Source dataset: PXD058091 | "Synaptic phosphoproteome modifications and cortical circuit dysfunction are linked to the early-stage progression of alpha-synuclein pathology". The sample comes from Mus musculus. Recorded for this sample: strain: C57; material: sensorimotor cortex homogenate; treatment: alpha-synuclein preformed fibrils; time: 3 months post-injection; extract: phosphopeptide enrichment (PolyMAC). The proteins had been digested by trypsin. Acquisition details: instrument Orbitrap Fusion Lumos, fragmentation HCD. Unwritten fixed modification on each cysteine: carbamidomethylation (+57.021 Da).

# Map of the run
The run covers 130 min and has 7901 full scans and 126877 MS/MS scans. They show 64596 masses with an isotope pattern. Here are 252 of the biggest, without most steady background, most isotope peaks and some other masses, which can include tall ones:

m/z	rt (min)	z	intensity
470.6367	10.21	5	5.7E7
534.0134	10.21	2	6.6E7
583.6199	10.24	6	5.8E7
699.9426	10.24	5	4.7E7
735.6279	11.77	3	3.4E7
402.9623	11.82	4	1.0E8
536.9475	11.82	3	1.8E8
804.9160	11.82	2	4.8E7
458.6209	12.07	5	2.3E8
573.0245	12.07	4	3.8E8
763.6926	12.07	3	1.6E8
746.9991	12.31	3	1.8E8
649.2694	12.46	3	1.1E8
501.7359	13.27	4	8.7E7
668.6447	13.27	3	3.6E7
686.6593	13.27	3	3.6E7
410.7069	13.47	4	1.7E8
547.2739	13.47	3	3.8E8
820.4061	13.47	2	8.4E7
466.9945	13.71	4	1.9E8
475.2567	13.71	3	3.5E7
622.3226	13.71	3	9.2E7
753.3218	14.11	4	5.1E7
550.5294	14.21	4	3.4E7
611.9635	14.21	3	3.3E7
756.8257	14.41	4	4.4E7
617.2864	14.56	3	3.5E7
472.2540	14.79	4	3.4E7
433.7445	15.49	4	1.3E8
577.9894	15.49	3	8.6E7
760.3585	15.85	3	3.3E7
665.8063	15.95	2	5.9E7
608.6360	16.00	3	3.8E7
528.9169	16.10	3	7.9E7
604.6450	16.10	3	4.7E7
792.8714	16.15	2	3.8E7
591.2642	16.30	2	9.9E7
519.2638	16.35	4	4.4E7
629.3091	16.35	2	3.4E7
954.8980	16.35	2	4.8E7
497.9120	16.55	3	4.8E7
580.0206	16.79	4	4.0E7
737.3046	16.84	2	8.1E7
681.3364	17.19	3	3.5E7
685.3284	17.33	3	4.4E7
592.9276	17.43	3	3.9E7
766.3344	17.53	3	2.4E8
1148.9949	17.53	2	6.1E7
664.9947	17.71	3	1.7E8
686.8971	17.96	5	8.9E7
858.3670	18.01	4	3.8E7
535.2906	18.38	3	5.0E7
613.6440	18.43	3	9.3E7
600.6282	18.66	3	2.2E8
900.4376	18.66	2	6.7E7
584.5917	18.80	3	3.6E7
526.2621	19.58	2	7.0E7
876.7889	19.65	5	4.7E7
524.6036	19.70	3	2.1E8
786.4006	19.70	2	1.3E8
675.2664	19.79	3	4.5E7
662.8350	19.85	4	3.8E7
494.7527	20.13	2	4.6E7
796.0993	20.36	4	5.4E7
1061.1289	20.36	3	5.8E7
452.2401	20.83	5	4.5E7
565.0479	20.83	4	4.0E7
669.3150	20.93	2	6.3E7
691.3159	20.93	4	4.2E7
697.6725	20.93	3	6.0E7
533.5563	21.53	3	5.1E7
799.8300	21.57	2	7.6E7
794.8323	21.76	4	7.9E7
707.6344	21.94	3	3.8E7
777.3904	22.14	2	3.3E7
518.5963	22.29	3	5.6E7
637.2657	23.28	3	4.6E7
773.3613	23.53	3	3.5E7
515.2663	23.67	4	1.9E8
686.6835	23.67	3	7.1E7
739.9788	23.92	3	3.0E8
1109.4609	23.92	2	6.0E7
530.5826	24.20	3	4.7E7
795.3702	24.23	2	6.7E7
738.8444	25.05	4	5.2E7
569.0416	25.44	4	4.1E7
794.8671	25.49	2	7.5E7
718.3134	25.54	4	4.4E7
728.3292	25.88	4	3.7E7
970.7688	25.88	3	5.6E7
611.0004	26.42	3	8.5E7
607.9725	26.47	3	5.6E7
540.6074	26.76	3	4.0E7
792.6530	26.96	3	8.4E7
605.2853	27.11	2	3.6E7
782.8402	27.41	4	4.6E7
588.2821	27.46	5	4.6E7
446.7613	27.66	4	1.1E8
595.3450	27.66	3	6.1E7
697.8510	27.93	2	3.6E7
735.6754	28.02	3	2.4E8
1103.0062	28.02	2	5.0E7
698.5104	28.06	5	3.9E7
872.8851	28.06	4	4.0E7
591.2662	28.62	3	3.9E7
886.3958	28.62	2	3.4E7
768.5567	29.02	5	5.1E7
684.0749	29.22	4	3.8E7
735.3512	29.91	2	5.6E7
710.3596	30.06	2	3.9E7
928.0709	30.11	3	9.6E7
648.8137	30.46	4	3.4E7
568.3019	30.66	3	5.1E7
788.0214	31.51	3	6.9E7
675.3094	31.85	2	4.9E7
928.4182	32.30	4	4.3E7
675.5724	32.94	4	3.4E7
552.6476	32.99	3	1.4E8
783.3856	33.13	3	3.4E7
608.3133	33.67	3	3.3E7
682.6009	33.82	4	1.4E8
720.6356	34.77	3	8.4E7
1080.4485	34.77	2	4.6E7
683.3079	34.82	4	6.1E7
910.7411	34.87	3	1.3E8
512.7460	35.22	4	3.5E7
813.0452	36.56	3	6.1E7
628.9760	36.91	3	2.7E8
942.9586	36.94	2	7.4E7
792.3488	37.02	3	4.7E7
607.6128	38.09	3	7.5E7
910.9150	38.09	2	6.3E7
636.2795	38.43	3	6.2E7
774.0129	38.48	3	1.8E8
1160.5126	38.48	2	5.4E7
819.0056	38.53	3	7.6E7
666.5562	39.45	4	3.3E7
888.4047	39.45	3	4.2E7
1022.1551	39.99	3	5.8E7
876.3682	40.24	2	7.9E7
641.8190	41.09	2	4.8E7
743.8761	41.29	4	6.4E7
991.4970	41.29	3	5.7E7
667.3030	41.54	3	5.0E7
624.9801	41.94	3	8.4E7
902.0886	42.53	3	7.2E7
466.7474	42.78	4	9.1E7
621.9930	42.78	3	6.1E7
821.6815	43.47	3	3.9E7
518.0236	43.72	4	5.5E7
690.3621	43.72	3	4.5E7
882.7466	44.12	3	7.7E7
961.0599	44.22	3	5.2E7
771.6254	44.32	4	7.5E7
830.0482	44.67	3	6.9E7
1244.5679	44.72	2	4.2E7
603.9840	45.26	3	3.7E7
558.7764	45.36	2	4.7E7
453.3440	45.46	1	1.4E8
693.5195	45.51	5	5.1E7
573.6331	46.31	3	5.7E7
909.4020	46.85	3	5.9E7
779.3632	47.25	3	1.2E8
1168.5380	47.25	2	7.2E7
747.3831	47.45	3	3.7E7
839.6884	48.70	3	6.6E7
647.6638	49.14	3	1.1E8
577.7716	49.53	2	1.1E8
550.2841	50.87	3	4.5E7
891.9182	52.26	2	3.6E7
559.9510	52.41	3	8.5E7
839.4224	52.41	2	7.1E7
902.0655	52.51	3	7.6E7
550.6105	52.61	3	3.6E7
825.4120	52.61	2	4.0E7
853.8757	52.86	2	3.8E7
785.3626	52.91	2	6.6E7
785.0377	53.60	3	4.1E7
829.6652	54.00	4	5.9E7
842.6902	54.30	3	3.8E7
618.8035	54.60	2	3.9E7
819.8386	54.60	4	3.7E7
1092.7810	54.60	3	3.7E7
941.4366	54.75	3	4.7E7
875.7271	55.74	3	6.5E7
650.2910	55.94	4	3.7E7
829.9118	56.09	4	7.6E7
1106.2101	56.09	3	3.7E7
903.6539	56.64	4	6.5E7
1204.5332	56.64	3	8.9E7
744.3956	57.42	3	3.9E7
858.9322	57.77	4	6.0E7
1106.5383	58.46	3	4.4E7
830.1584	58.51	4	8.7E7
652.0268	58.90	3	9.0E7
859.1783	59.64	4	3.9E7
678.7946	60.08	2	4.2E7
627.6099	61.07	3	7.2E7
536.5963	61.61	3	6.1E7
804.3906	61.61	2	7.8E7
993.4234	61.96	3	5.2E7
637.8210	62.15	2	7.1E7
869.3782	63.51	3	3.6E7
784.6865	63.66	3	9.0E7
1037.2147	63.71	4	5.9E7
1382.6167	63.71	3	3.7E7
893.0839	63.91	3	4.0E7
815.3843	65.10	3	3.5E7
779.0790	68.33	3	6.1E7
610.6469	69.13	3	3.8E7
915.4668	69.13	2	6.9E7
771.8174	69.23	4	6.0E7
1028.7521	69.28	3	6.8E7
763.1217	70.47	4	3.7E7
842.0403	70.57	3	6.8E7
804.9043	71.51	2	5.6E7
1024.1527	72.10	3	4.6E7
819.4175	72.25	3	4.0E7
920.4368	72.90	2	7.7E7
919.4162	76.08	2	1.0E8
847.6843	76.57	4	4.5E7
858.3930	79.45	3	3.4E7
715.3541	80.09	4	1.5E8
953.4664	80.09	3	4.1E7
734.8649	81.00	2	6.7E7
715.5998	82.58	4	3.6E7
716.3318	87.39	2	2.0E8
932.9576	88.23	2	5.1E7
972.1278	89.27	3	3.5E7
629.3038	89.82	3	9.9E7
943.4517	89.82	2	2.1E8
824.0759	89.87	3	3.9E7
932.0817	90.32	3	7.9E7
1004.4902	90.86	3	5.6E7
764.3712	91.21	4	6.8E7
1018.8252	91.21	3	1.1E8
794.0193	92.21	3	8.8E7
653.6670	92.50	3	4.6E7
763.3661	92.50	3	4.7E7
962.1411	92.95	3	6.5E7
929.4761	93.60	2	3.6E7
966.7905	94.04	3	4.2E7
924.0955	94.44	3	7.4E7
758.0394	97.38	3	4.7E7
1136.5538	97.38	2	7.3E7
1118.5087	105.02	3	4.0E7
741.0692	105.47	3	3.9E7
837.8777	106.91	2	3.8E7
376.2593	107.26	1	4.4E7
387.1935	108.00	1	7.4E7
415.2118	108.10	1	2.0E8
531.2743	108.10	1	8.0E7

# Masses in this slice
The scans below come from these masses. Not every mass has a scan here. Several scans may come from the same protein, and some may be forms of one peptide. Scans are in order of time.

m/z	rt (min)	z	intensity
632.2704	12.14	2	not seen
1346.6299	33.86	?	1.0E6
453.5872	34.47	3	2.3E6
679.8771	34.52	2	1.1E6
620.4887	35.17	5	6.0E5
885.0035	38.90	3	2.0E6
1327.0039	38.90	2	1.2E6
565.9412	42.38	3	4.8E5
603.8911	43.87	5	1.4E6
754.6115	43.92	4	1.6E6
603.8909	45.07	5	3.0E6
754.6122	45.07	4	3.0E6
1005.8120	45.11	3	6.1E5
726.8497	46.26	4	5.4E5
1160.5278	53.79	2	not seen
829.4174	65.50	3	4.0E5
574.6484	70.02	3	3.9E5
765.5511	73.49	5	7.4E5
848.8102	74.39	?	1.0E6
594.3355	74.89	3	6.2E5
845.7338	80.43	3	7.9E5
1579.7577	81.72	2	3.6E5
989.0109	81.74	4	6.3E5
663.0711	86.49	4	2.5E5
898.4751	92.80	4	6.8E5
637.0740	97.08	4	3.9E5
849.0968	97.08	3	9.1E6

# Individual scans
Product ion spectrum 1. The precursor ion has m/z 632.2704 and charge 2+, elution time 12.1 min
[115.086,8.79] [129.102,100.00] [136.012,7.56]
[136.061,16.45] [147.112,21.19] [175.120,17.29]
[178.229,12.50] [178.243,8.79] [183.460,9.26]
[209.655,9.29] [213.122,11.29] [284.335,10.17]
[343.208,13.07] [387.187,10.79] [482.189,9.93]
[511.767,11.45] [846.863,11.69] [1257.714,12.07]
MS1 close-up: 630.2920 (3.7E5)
Candidate peptides: unidentified

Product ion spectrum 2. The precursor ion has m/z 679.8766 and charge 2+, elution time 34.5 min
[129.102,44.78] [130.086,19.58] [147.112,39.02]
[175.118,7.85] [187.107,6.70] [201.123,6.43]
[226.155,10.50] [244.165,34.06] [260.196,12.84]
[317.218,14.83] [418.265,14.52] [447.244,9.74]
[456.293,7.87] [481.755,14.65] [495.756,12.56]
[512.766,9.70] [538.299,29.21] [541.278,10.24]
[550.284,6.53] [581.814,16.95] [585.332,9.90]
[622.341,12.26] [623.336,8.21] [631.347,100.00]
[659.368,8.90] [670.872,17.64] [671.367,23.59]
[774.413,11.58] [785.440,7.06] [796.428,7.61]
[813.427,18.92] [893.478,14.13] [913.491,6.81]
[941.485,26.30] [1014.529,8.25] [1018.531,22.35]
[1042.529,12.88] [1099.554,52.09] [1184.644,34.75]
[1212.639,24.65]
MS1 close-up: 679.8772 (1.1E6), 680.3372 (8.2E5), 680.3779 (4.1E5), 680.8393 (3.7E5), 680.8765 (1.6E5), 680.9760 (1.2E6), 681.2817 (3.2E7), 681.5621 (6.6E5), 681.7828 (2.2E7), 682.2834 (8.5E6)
Candidate peptides:
1) ISVREPMQTGIK	firm, 99%
Source protein: ATP synthase F(1) complex subunit alpha, mitochondrial (Atp5f1a, Q03265)
Labelled peaks:
147.112,y1 +K
260.196,y2 +I
317.218,y3 +G
418.265,y4 +T
774.413,y7 +PMQ
623.336,y11²⁺
201.123,b2 +IS
456.293,b4 +VR
585.332,b5 +E
813.427,b7 +PM
941.485,b8 +Q
1042.529,b9 +T
1099.554,b10 +G
550.284,b10²⁺
1212.639,b11 +I
129.102,y1-H2O
130.086,y1-NH3
512.766,b9-H2O²⁺
541.278,b10-H2O²⁺
913.491,a8
1184.644,a11
670.872,p-H2O²⁺
671.367,p-NH3²⁺
187.107,internal-SV

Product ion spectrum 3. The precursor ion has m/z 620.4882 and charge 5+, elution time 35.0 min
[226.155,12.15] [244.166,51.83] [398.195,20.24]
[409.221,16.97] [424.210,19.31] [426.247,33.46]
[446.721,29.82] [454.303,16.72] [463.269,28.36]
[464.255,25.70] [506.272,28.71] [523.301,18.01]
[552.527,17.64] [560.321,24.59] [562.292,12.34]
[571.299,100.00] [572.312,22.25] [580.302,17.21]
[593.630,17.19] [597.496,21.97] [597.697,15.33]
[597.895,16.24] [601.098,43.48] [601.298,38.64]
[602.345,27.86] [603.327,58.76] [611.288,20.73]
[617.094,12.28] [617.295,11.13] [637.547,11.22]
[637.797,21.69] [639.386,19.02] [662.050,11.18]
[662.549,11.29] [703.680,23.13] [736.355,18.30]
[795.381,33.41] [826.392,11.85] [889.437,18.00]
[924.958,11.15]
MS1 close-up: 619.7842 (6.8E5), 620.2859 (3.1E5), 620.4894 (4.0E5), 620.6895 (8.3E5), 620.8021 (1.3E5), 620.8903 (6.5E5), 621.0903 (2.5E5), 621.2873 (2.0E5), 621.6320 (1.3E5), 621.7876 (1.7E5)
Candidate peptides:
1) KYRDYS(ph)PPYAPSHQQYSSSHNAPLPK	good, 90%
Source protein: Zinc finger CCCH domain-containing protein 4 (Zc3h4, Q6ZPZ3)
Labelled peaks:
244.166,y2 +PK
454.303,y4 +PL
639.386,y6 +NA
889.437,y16²⁺
924.958,y17²⁺ +A
703.680,y19³⁺ +PY
226.155,y2-H2O
795.381,b6-H3PO4
398.195,b6-H3PO4²⁺
446.721,b7-H3PO4²⁺
617.094,p-NH3⁵⁺
617.295,p-NH3⁵⁺ M+1

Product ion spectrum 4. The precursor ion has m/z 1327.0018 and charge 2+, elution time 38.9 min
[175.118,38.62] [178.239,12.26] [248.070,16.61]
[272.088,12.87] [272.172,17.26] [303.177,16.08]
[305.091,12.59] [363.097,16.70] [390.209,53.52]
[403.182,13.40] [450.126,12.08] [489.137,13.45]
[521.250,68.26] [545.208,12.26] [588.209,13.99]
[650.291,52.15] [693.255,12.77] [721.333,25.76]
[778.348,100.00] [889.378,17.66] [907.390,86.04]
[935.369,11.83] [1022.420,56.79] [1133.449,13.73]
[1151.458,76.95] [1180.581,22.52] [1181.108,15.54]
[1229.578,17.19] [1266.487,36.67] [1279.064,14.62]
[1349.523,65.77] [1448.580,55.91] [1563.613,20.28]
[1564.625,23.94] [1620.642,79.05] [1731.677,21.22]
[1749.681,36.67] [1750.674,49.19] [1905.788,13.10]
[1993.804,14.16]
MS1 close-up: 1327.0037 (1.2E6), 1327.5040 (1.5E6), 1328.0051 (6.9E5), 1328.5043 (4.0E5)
Candidate peptides:
1) LSSNCSGVEGDVT(ph)DEDEGAEMSQR as its M+1 isotope	firm, 99%
Source protein: Inactive phospholipase C-like protein 2 (Plcl2, Q8K394)
Labelled peaks:
175.118,y1 +R
303.177,y2 +Q
390.209,y3 +S
521.250,y4 +M
650.291,y5 +E
721.333,y6 +A
778.348,y7 +G
907.390,y8 +E
1022.420,y9 +D
1151.458,y10 +E
1266.487,y11 +D
889.378,y8-H2O
1133.449,y10-H2O
1349.523,y12-H3PO4
1448.580,y13-H3PO4
1563.613,y14-H3PO4
1620.642,y15-H3PO4
1749.681,y16-H3PO4
1905.788,y18-H3PO4
248.070,internal-CS
305.091,internal-CSG
1564.625,y14-H3PO4 M+1
1750.674,y16-H3PO4 M+1

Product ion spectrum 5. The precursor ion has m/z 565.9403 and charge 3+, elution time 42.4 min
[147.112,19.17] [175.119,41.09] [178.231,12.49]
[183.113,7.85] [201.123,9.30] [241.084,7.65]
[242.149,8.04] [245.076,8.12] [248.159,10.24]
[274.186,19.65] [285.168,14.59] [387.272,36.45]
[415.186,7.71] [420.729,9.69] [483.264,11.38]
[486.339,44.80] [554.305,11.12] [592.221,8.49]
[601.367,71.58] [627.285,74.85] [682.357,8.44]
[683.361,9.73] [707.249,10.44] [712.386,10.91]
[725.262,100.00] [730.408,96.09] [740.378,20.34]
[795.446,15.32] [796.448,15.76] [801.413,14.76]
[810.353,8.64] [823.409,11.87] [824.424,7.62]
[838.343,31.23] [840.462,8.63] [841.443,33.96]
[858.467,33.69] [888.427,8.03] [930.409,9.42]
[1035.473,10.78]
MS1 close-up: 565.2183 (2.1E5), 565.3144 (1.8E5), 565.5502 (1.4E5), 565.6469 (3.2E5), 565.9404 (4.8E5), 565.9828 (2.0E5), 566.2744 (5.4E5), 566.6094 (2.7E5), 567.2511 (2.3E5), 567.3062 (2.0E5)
Candidate peptides:
1) RQS(ph)GTDLQEDVIVR	good, 95%
Source protein: Unconventional myosin-IXa (Myo9a, Q8C170)
Labelled peaks:
175.119,y1 +R
274.186,y2 +V
387.272,y3 +I
486.339,y4 +V
601.367,y5 +D
730.408,y6 +E
858.467,y7 +Q
285.168,b2 +RQ
725.262,b6
838.343,b7 +L
840.462,y7-H2O
841.443,y7-NH3
420.729,y7-H2O²⁺
592.221,b5-H2O
627.285,b6-H3PO4
707.249,b6-H2O
810.353,a7
242.149,internal-LQ
245.076,internal-ED

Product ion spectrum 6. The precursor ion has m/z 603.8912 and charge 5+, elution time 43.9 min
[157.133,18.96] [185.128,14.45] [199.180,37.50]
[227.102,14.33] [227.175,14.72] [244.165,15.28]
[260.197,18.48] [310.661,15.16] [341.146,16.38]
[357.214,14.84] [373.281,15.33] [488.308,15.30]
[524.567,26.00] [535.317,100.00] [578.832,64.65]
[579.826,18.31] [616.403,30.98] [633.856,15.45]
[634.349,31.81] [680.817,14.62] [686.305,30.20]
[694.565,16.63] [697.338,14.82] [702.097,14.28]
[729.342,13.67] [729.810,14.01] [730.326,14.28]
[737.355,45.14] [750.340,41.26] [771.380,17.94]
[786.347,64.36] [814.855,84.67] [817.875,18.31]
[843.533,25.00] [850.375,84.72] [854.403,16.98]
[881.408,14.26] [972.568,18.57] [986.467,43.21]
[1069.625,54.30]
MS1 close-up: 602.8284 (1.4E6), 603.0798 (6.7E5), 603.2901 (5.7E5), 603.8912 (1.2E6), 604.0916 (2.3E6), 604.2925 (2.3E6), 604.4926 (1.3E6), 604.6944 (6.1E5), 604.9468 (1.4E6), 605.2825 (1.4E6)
Candidate peptides:
1) IKN(deam)GHS(ph)PERPTASDCQSPENIKDILK	good, 90%
Source protein: Golgin A2 (Golga2, A0A6I8MX07)
Labelled peaks:
260.197,y2 +LK
373.281,y3 +I
488.308,y4 +D
616.403,y5 +K
843.533,y7 +NI
972.568,y8 +E
1069.625,y9 +P
535.317,y9²⁺
578.832,y10²⁺ +S
357.214,b3 +IKN(deam)
786.347,b14²⁺
524.567,b14³⁺
633.856,y11-H2O²⁺
634.349,y11-NH3²⁺
771.380,y13-H2O²⁺
310.661,b6-H3PO4²⁺
737.355,b14-H3PO4²⁺
881.408,b16-H3PO4²⁺
199.180,internal-IL-CO
227.102,internal-PE
227.175,internal-IL
341.146,internal-PEN

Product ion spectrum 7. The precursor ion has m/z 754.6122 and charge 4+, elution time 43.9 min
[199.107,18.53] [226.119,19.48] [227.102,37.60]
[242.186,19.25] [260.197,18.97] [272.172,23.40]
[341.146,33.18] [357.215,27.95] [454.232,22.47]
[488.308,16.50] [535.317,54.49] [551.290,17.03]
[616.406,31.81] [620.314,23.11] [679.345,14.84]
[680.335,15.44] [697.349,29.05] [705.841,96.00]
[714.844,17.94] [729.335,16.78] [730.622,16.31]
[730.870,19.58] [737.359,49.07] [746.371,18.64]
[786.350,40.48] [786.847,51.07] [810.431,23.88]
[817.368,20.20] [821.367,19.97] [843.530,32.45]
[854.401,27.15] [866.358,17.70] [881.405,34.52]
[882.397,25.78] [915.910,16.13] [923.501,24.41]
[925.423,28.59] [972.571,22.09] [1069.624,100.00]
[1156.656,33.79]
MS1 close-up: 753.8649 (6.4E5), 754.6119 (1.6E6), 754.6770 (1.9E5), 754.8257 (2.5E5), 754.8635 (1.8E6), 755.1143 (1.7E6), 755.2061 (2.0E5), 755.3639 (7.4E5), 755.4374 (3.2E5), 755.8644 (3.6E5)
Same neutral mass as scan 6, at another charge and at about the same time. A modification may sit on another residue here, which would move the fragments between the two sites. Recurring here: that scan's b3, y2, y4, y5, y7, y8, y9 and y9²⁺.
Candidate peptides:
1) IKN(deam)GHSPERPTASDCQS(ph)PENIKDILK	good, 90%
Source protein: Golgin A2 (Golga2, A0A6I8MX07)
Labelled peaks:
260.197,y2 +LK
488.308,y4 +DI
616.406,y5 +K
843.530,y7 +NI
972.571,y8 +E
1069.624,y9 +P
535.317,y9²⁺
925.423,y24³⁺
242.186,b2 +IK
357.215,b3 +N(deam)
551.290,b5 +GH
746.371,b14²⁺
199.107,b4-NH3²⁺
620.314,b6-H2O
680.335,b13-NH3²⁺
737.359,b14-H2O²⁺
817.368,b15-H2O²⁺
881.405,b16-H2O²⁺
227.102,internal-PE
341.146,internal-PEN
454.232,internal-PENI
697.349,internal-PENIKD

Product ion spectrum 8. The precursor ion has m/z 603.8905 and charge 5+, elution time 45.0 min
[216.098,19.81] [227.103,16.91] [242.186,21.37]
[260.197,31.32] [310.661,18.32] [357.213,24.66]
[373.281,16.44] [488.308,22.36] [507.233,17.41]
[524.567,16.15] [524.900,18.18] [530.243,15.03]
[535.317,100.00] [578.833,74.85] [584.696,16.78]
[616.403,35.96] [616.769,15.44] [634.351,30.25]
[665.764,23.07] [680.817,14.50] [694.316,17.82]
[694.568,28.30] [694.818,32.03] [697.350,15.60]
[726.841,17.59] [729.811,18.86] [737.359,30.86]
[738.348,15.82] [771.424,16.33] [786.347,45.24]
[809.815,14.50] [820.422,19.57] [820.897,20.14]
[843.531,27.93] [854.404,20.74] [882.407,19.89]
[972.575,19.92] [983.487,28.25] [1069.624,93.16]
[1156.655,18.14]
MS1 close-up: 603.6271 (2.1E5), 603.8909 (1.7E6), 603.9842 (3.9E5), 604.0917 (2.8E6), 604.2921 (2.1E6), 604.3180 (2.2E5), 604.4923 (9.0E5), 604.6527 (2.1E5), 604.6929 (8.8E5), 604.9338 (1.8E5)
The same precursor as scan 6. Shared peaks include that scan's y3, y4, y5, y7, y8, y9, y9²⁺ and y10²⁺.
Candidate peptides:
1) IKN(deam)GHS(ph)PERPTASDCQSPENIKDILK	good, 90%
Source protein: Golgin A2 (Golga2, A0A6I8MX07)
Labelled peaks:
260.197,y2 +LK
373.281,y3 +I
488.308,y4 +D
616.403,y5 +K
843.531,y7 +NI
972.575,y8 +E
1069.624,y9 +P
535.317,y9²⁺
1156.655,y10 +S
578.833,y10²⁺
242.186,b2 +IK
357.213,b3 +N(deam)
786.347,b14²⁺
524.567,b14³⁺
634.351,y11-NH3²⁺
310.661,b6-H3PO4²⁺
737.359,b14-H3PO4²⁺
216.098,internal-QS
227.103,internal-PE
697.350,internal-PENIKD
524.900,b14³⁺ M+1

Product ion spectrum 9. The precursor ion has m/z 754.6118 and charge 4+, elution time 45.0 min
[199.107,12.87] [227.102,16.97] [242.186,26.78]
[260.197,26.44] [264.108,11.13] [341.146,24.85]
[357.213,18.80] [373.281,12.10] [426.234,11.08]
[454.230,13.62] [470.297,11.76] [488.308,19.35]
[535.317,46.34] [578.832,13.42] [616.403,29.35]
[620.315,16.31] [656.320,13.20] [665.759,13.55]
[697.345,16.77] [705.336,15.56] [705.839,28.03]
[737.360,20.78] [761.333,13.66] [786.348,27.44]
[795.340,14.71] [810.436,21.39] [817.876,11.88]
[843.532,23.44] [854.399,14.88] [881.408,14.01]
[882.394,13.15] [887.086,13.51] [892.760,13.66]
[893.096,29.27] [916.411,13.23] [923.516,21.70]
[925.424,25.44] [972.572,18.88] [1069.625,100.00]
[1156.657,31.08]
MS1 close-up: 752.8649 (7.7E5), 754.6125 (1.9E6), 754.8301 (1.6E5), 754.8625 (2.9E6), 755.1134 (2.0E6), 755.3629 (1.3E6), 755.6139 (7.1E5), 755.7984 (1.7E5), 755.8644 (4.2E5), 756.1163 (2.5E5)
Same neutral mass as scan 6, at another charge. Shared peaks include that scan's y3, y4, y5, y7, y8, y9, y9²⁺ and y10²⁺.
Candidate peptides:
1) IKN(deam)GHS(ph)PERPTASDCQSPENIKDILK	good, 90%
Source protein: Golgin A2 (Golga2, A0A6I8MX07)
Labelled peaks:
260.197,y2 +LK
373.281,y3 +I
488.308,y4 +D
616.403,y5 +K
843.532,y7 +NI
972.572,y8 +E
1069.625,y9 +P
535.317,y9²⁺
1156.657,y10 +S
578.832,y10²⁺
925.424,y24³⁺
242.186,b2 +IK
357.213,b3 +N(deam)
786.348,b14²⁺
470.297,y4-H2O
199.107,b4-NH3²⁺
620.315,b6-H3PO4
737.360,b14-H3PO4²⁺
881.408,b16-H3PO4²⁺
227.102,internal-PE
341.146,internal-PEN
454.230,internal-PENI

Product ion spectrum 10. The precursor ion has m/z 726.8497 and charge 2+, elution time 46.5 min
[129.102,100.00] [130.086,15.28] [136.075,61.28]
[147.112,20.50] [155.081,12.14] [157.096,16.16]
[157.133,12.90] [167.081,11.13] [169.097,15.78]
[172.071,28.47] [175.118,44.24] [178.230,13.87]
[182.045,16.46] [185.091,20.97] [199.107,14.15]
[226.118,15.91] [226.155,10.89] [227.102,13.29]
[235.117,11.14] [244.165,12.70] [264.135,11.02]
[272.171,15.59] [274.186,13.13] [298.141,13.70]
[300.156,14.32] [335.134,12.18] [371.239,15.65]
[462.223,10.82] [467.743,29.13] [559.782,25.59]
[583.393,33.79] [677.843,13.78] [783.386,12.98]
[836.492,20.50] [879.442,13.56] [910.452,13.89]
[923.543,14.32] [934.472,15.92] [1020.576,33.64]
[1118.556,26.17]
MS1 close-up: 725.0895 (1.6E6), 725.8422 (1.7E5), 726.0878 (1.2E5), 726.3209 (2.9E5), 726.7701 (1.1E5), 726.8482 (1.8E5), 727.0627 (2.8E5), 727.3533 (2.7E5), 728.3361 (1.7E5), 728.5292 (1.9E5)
Candidate peptides:
1) GNYPSPSS(ph)PVIVR	good, 85%
2) GNYPSPS(ph)SPVIVR	speculative, 15%
Positional isomers that this scan does not fully resolve.
Source protein: Unconventional myosin-IXa (Myo9a, Q8C170)
Labelled peaks (first sequence):
175.118,y1 +R
274.186,y2 +V
583.393,y5 +PVI
934.472,y8 +PSS(ph)
467.743,y8²⁺
1118.556,y10 +PS
559.782,y10²⁺
172.071,b2 +GN
335.134,b3 +Y
836.492,y8-H3PO4
1020.576,y10-H3PO4
157.096,internal-PS-CO
167.081,internal-PS-H2O
185.091,internal-PS
136.075,imm(Y)

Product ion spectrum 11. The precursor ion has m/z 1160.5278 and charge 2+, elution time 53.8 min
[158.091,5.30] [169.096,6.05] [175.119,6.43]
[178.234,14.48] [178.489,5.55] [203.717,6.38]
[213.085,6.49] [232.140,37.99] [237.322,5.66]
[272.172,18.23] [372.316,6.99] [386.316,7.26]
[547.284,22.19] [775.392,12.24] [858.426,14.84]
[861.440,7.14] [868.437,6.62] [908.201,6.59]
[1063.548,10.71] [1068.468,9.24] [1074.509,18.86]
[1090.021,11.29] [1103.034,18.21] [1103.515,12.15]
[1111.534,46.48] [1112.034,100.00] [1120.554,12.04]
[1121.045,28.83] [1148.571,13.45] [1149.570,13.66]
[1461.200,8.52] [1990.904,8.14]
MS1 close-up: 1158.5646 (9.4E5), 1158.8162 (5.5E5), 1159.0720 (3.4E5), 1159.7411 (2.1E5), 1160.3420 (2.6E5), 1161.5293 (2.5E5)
Candidate peptides:
1) TEQELPRPQS(ph)PSDLDSLDGR	fair, 75%
2) T(ph)EQELPRPQSPSDLDSLDGR	speculative, 15%
Positional isomers that this scan does not fully resolve.
Source protein: Atrophin-1 (Atn1, O35126)
Labelled peaks (first sequence):
175.119,y1 +R
232.140,y2 +G
547.284,y5 +SLD
775.392,y7 +LD
1074.509,y10 +PSD
158.091,y1-NH3
213.085,b2-H2O
1148.571,b10-H3PO4
1111.534,p-H3PO4²⁺
1112.034,p-H3PO4²⁺ M+1
1149.570,b10-H3PO4 M+1

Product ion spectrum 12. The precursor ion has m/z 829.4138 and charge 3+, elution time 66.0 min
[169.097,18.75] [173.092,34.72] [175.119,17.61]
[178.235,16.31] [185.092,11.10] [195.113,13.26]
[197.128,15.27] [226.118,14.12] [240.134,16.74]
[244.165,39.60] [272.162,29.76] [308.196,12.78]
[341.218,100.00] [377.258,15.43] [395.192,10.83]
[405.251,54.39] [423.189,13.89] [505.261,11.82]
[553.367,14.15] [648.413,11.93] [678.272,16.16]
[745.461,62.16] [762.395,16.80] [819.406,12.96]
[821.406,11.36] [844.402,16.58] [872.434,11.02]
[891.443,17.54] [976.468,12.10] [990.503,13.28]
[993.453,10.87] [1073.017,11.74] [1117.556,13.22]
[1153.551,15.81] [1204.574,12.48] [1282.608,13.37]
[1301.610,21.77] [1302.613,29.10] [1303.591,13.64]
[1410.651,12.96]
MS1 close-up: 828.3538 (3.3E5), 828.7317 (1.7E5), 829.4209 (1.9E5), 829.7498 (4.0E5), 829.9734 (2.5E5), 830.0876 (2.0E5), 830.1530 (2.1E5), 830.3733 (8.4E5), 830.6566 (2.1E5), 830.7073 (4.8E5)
Candidate peptides:
1) TAVAPPPLPGANNSGSET(ph)PPPLPPK	tentative, 50%
2) TAVAPPPLPGANNSGS(ph)ETPPPLPPK	speculative, 25%
3) TAVAPPPLPGANNS(ph)GSETPPPLPPK	speculative, 15%
Positional isomers that this scan does not fully resolve.
Source protein: WAS/WASL-interacting protein family member 3 (Wipf3, P0C7L0)
Labelled peaks (first sequence):
244.165,y2 +PK
341.218,y3 +P
648.413,y6 +PPL
745.461,y7 +P
173.092,b2 +TA
272.162,b3 +V
821.406,y17-H3PO4²⁺
226.118,internal-PGA
308.196,internal-PPL
405.251,internal-PPPL

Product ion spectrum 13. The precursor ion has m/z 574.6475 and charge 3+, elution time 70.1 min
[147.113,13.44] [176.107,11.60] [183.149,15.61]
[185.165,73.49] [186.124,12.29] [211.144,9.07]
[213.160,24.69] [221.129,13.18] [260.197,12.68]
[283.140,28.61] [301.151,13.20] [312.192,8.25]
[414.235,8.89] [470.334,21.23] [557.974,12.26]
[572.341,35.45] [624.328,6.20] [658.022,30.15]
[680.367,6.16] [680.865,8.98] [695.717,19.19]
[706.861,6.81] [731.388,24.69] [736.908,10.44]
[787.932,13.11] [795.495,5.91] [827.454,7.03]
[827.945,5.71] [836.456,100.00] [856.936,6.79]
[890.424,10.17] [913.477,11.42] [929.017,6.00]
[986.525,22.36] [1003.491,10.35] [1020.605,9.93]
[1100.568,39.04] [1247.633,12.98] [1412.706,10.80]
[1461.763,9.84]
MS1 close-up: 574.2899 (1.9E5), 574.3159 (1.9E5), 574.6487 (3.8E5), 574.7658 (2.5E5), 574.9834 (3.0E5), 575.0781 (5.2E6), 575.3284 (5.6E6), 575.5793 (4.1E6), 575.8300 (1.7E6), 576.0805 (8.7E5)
Candidate peptides:
1) FTISDHPQPIDPLLK as its M+1 isotope	good, 90%
Labelled peaks:
147.113,y1 +K
260.197,y2 +L
470.334,y4 +PL
795.495,y7 +PID
1020.605,y9 +PQ
680.367,y12²⁺ +SDH
736.908,y13²⁺ +I
221.129,a2
680.865,y12²⁺ M+1

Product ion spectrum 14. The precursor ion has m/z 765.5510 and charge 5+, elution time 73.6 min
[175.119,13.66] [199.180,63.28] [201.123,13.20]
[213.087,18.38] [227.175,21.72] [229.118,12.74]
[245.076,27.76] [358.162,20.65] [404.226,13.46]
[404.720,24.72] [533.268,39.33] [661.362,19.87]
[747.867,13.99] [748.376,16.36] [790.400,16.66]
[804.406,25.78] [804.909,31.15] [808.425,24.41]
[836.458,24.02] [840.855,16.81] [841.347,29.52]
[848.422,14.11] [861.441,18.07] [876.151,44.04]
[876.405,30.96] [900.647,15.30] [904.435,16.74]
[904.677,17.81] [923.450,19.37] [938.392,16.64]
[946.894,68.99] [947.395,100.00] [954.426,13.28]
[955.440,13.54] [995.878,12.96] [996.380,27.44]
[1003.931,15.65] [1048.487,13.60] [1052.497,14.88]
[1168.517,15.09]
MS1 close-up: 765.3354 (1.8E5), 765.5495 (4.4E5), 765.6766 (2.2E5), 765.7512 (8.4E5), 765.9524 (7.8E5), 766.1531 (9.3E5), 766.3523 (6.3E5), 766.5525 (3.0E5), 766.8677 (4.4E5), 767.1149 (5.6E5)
Candidate peptides:
1) ILDEIEEHSIKIYHLPDAES(ph)DEDEDFKEQTR	good, 90%
Source protein: Septin-2 (Septin2, P42208)
Labelled peaks:
175.119,y1 +R
404.226,y3 +QT
533.268,y4 +E
661.362,y5 +K
808.425,y6 +F
404.720,y6²⁺
923.450,y7 +D
1052.497,y8 +E
995.878,y16²⁺
227.175,b2 +IL
840.855,y14-H3PO4²⁺
946.894,y16-H3PO4²⁺
1048.487,b9-H2O
199.180,a2
358.162,internal-LDE
947.395,y16-H3PO4²⁺ M+1
996.380,y16²⁺ M+1

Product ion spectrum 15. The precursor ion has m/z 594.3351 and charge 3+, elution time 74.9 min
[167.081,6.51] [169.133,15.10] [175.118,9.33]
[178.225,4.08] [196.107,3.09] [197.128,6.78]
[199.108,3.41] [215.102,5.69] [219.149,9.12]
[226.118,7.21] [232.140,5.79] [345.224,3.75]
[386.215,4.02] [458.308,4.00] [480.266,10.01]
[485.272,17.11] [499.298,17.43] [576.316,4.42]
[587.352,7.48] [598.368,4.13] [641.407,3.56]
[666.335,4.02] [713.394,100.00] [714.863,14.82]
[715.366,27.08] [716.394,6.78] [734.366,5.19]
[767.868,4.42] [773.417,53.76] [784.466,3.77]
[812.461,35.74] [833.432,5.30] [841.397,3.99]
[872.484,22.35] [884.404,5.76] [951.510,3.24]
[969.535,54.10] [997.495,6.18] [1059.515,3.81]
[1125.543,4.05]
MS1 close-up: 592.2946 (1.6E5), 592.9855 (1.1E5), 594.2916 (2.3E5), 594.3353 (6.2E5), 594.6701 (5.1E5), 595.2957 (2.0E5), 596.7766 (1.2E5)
Candidate peptides:
1) RTGAIVDVPVGEELLGR	firm, 99%
Source protein: ATP synthase F(1) complex subunit alpha, mitochondrial (Atp5f1a, Q03265)
Labelled peaks:
175.118,y1 +R
232.140,y2 +G
345.224,y3 +L
458.308,y4 +L
587.352,y5 +E
716.394,y6 +E
773.417,y7 +G
872.484,y8 +V
969.535,y9 +P
485.272,y9²⁺
386.215,b4
499.298,b5 +I
598.368,b6 +V
713.394,b7 +D
812.461,b8 +V
784.466,a8
169.133,internal-VP-CO
197.128,internal-VP
215.102,internal-VD

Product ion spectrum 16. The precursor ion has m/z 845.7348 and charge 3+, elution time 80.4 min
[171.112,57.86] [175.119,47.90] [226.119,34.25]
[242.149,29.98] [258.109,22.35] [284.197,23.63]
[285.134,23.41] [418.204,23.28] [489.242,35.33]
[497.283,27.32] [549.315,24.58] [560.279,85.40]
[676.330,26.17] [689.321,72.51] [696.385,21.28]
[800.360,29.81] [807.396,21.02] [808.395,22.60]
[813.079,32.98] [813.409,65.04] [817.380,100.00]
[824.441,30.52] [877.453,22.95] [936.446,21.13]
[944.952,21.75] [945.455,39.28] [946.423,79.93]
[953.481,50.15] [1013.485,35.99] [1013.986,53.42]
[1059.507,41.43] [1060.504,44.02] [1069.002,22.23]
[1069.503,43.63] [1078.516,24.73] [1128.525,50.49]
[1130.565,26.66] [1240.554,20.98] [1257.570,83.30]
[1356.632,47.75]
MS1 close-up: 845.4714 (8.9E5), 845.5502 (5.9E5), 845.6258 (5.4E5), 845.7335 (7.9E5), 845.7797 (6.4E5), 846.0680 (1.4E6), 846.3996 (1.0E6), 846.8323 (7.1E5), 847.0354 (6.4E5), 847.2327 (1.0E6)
Candidate peptides:
1) AVIQHFQEKVES(ph)LEQEAANER	firm, 99%
Source protein: Amyloid-beta precursor protein (App, P12023)
Labelled peaks:
175.119,y1 +R
418.204,y3 +NE
489.242,y4 +A
560.279,y5 +A
689.321,y6 +E
817.380,y7 +Q
946.423,y8 +E
1059.507,y9 +L
171.112,b2 +AV
284.197,b3 +I
549.315,b5 +QH
696.385,b6 +F
824.441,b7 +Q
953.481,b8 +E
800.360,y7-NH3
1128.525,y10-H3PO4
1257.570,y11-H3PO4
1356.632,y12-H3PO4
807.396,y14-H3PO4²⁺
944.952,y16-H3PO4²⁺
1013.485,y17-H3PO4²⁺
813.079,p-H3PO4³⁺
242.149,internal-IQ
258.109,internal-QE
285.134,internal-HF
813.409,p-H3PO4³⁺ M+1
945.455,y16-H3PO4²⁺ M+1
1013.986,y17-H3PO4²⁺ M+1
1060.504,y9 M+1

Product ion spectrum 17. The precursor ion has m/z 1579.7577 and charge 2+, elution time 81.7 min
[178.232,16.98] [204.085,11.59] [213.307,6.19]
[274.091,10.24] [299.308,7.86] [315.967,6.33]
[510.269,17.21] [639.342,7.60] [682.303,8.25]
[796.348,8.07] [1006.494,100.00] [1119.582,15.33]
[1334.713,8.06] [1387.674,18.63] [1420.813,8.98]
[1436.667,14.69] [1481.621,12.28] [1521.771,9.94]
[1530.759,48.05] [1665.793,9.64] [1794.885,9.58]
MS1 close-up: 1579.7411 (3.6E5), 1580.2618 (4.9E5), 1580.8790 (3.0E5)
Candidate peptides:
1) SKAPGS(ph)PVSSLSADQASSSTLLPLNSGEFSR as its M+1 isotope	speculative, 30%
Source protein: Tether containing UBX domain for GLUT4 (Aspscr1, Q8VBT9), if the peptide is right
Labelled peaks:
682.303,y6
796.348,y7 +N
1006.494,y9 +PL
1119.582,y10 +L
1387.674,y27²⁺
510.269,b6-H3PO4

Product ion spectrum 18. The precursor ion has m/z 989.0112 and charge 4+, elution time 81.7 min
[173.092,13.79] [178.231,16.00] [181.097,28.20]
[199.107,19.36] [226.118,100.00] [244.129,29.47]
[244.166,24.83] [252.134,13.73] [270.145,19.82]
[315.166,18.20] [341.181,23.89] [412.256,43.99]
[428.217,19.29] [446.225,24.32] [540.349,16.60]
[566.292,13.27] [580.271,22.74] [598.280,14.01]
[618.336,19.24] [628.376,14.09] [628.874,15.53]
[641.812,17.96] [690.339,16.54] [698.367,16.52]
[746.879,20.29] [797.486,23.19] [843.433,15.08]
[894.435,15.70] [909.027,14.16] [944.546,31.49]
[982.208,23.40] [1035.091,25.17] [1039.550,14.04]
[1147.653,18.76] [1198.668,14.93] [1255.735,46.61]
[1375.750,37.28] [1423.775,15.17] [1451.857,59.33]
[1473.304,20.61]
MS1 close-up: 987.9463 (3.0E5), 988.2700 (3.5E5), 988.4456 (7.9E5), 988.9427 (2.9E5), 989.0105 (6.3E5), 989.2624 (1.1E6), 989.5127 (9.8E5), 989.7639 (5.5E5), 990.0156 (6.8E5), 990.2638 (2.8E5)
Candidate peptides:
1) ATAAPTAASST(ph)PPPEGATPQPGVHNLPVPTLFGTVKPAPK	tentative, 40%
2) ATAAPTAASS(ph)TPPPEGATPQPGVHNLPVPTLFGTVKPAPK	speculative, 20%
3) ATAAPTAAS(ph)STPPPEGATPQPGVHNLPVPTLFGTVKPAPK	speculative, 15%
4) ATAAPT(ph)AASSTPPPEGATPQPGVHNLPVPTLFGTVKPAPK	speculative, 10%
Positional isomers that this scan does not fully resolve.
Source protein: Zinc finger CCCH domain-containing protein 4 (Zc3h4, Q6ZPZ3)
Labelled peaks (first sequence):
244.166,y2 +PK
412.256,y4 +PA
540.349,y5 +K
797.486,y8 +GTV
944.546,y9 +F
1255.735,y12 +PTL
628.376,y12²⁺
1451.857,y14 +PV
1035.091,y20²⁺
1147.653,y22²⁺ +PQ
1423.775,y28²⁺
173.092,b2 +AT
244.129,b3 +A
315.166,b4 +A
226.118,b3-H2O
566.292,b7-H2O
181.097,internal-PT-H2O
199.107,internal-PT
252.134,internal-APT-H2O
270.145,internal-APT
341.181,internal-TAAP
428.217,internal-PTAAS
618.336,internal-PGVHNL
628.874,y12²⁺ M+1

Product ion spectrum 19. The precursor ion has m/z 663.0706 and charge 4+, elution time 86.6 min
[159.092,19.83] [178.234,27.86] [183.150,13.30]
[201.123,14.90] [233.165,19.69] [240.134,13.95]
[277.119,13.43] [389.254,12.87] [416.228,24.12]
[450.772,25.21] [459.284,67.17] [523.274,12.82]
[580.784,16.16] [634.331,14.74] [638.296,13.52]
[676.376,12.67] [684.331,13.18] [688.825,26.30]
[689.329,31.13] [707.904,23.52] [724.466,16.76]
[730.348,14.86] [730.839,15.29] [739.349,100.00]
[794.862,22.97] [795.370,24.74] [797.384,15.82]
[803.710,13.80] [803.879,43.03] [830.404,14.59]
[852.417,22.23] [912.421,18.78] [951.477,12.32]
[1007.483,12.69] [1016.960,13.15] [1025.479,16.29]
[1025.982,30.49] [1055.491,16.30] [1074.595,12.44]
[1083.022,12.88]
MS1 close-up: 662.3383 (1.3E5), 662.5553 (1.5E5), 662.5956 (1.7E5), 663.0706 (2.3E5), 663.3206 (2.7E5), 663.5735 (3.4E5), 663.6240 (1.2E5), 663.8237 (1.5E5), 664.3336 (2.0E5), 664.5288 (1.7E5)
Candidate peptides:
1) KLFIGGLS(ph)FETTDDSLREHFEK	good, 85%
Source protein: Heterogeneous nuclear ribonucleoprotein A3 (Hnrnpa3, Q8BG05)
Labelled peaks:
689.329,y5
523.274,y8²⁺ +SLR
580.784,y9²⁺ +D
638.296,y10²⁺ +D
688.825,y11²⁺ +T
739.349,y12²⁺ +T
803.879,y13²⁺ +E
389.254,b3 +KLF
730.348,y12-H2O²⁺
730.839,y12-NH3²⁺
794.862,y13-H2O²⁺
795.370,y13-NH3²⁺
1025.479,y18-H3PO4²⁺
1074.595,b10-H3PO4
797.384,b15-H3PO4²⁺
201.123,internal-SL
277.119,internal-FE
1025.982,y18-H3PO4²⁺ M+1

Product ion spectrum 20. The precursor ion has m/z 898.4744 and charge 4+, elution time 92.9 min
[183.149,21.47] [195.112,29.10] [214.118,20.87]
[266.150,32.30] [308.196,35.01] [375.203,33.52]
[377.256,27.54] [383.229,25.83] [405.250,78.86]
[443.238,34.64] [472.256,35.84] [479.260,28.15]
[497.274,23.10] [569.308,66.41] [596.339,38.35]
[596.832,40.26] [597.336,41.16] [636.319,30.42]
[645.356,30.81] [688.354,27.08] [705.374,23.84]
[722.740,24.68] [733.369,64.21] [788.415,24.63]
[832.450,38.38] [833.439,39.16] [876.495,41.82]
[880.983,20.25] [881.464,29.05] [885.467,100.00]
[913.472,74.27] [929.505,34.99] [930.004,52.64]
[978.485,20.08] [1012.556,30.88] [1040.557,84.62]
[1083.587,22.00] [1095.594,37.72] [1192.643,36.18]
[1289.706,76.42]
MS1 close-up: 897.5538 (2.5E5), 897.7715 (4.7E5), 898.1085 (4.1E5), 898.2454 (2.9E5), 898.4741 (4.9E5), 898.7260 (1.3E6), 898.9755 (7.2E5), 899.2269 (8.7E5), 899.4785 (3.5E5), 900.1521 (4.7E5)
Candidate peptides:
1) VNPSVVPPPLPCAPPLPPPPPT(ph)PPPLPPASALSDK	good, 90%
Source protein: WAS/WASL-interacting protein family member 3 (Wipf3, P0C7L0)
Labelled peaks:
788.415,y8
885.467,y9 +P
443.238,y9²⁺
1095.594,y11 +PL
1192.643,y12 +P
596.832,y12²⁺
1289.706,y13 +P
645.356,y13²⁺
978.485,y19²⁺
214.118,b2 +VN
497.274,b5 +PSV
596.339,b6 +V
832.450,y17-H3PO4²⁺
880.983,y18-H3PO4²⁺
929.505,y19-H3PO4²⁺
479.260,b5-H2O
266.150,internal-APP
308.196,internal-PPL
383.229,internal-PSVV
405.250,internal-PPPL
636.319,internal-PPLPCA
597.336,y12²⁺ M+1
930.004,y19-H3PO4²⁺ M+1

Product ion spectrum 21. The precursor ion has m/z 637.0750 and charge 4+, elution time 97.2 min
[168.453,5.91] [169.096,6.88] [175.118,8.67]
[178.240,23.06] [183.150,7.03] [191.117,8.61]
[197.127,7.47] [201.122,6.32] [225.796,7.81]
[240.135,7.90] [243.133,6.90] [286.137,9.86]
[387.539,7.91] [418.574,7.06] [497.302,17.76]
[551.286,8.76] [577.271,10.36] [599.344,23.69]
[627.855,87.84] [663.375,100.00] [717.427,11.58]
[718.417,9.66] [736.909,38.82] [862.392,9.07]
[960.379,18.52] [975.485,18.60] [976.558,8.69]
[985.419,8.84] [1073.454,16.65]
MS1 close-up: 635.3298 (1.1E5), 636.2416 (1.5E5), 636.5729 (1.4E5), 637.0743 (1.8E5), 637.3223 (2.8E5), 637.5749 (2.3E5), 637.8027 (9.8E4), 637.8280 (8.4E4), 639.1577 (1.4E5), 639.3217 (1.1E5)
Candidate peptides:
1) GGNT(ph)PPALGDLFAGGFPVLRPAGQR	good, 90%
Source protein: WAS/WASL-interacting protein family member 3 (Wipf3, P0C7L0)
Labelled peaks:
175.118,y1 +R
497.302,y9²⁺
599.344,y11²⁺ +GF
627.855,y12²⁺ +G
663.375,y13²⁺ +A
736.909,y14²⁺ +F
960.379,b10
1073.454,b11 +L
976.558,y9-NH3
577.271,b7-H3PO4
975.485,b11-H3PO4
169.096,internal-PA
197.127,internal-PV
286.137,internal-LGD

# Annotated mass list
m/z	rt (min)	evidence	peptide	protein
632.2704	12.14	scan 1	unknown	-
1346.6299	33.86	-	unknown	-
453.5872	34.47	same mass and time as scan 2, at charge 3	ISVREPMQTGIK	Atp5f1a
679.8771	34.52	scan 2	ISVREPMQTGIK	Atp5f1a
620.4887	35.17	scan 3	KYRDYS(ph)PPYAPSHQQYSSSHNAPLPK	Zc3h4
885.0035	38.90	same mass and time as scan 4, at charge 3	LSSNCSGVEGDVT(ph)DEDEGAEMSQR as its M+1 isotope	Plcl2
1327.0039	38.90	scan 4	LSSNCSGVEGDVT(ph)DEDEGAEMSQR as its M+1 isotope	Plcl2
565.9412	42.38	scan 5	RQS(ph)GTDLQEDVIVR	Myo9a
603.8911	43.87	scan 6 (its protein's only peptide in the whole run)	IKN(deam)GHS(ph)PERPTASDCQSPENIKDILK	Golga2 (rests on one peptide)
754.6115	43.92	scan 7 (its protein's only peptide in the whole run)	IKN(deam)GHSPERPTASDCQS(ph)PENIKDILK	Golga2 (rests on one peptide)
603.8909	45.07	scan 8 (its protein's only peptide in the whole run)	IKN(deam)GHS(ph)PERPTASDCQSPENIKDILK	Golga2 (rests on one peptide)
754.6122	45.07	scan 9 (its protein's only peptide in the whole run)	IKN(deam)GHS(ph)PERPTASDCQSPENIKDILK	Golga2 (rests on one peptide)
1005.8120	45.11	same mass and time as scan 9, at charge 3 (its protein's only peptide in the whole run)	IKN(deam)GHS(ph)PERPTASDCQSPENIKDILK	Golga2 (rests on one peptide)
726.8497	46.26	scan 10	GNYPSPSS(ph)PVIVR (site uncertain)	Myo9a
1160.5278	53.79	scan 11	TEQELPRPQS(ph)PSDLDSLDGR (site uncertain)	Atn1
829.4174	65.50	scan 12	TAVAPPPLPGANNSGSET(ph)PPPLPPK (site uncertain)	Wipf3
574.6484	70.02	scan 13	FTISDHPQPIDPLLK as its M+1 isotope	-
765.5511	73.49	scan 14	ILDEIEEHSIKIYHLPDAES(ph)DEDEDFKEQTR	Septin2
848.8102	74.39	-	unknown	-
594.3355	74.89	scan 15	RTGAIVDVPVGEELLGR	Atp5f1a
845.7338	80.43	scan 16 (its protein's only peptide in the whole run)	AVIQHFQEKVES(ph)LEQEAANER	App (rests on one peptide)
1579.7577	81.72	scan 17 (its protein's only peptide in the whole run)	SKAPGS(ph)PVSSLSADQASSSTLLPLNSGEFSR as its M+1 isotope (only a guess)	Aspscr1, if the peptide is right (rests on one peptide)
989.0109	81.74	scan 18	ATAAPTAASST(ph)PPPEGATPQPGVHNLPVPTLFGTVKPAPK (site uncertain)	Zc3h4
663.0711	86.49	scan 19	KLFIGGLS(ph)FETTDDSLREHFEK	Hnrnpa3
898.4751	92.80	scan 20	VNPSVVPPPLPCAPPLPPPPPT(ph)PPPLPPASALSDK	Wipf3
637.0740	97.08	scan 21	GGNT(ph)PPALGDLFAGGFPVLRPAGQR	Wipf3
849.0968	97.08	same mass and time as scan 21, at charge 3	GGNT(ph)PPALGDLFAGGFPVLRPAGQR	Wipf3

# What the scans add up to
- Scans 2 and 15: 2 peptides of ATP synthase F(1) complex subunit alpha, mitochondrial (Atp5f1a, Q03265). These scans cover residues 133-149 and 183-194 of its 553 residues.
- Scans 3 and 18: 2 peptides of Zinc finger CCCH domain-containing protein 4 (Zc3h4, Q6ZPZ3). These scans cover residues 154-179 and 1226-1265 of its 1304 residues.
- Scans 5 and 10: 2 peptides of Unconventional myosin-IXa (Myo9a, Q8C170). These scans cover residues 1241-1254 and 2289-2301 of its 2542 residues.
- Scans 12, 20 and 21: 3 peptides of WAS/WASL-interacting protein family member 3 (Wipf3, P0C7L0). These scans cover residues 103-127, 219-253 and 321-345 of its 485 residues.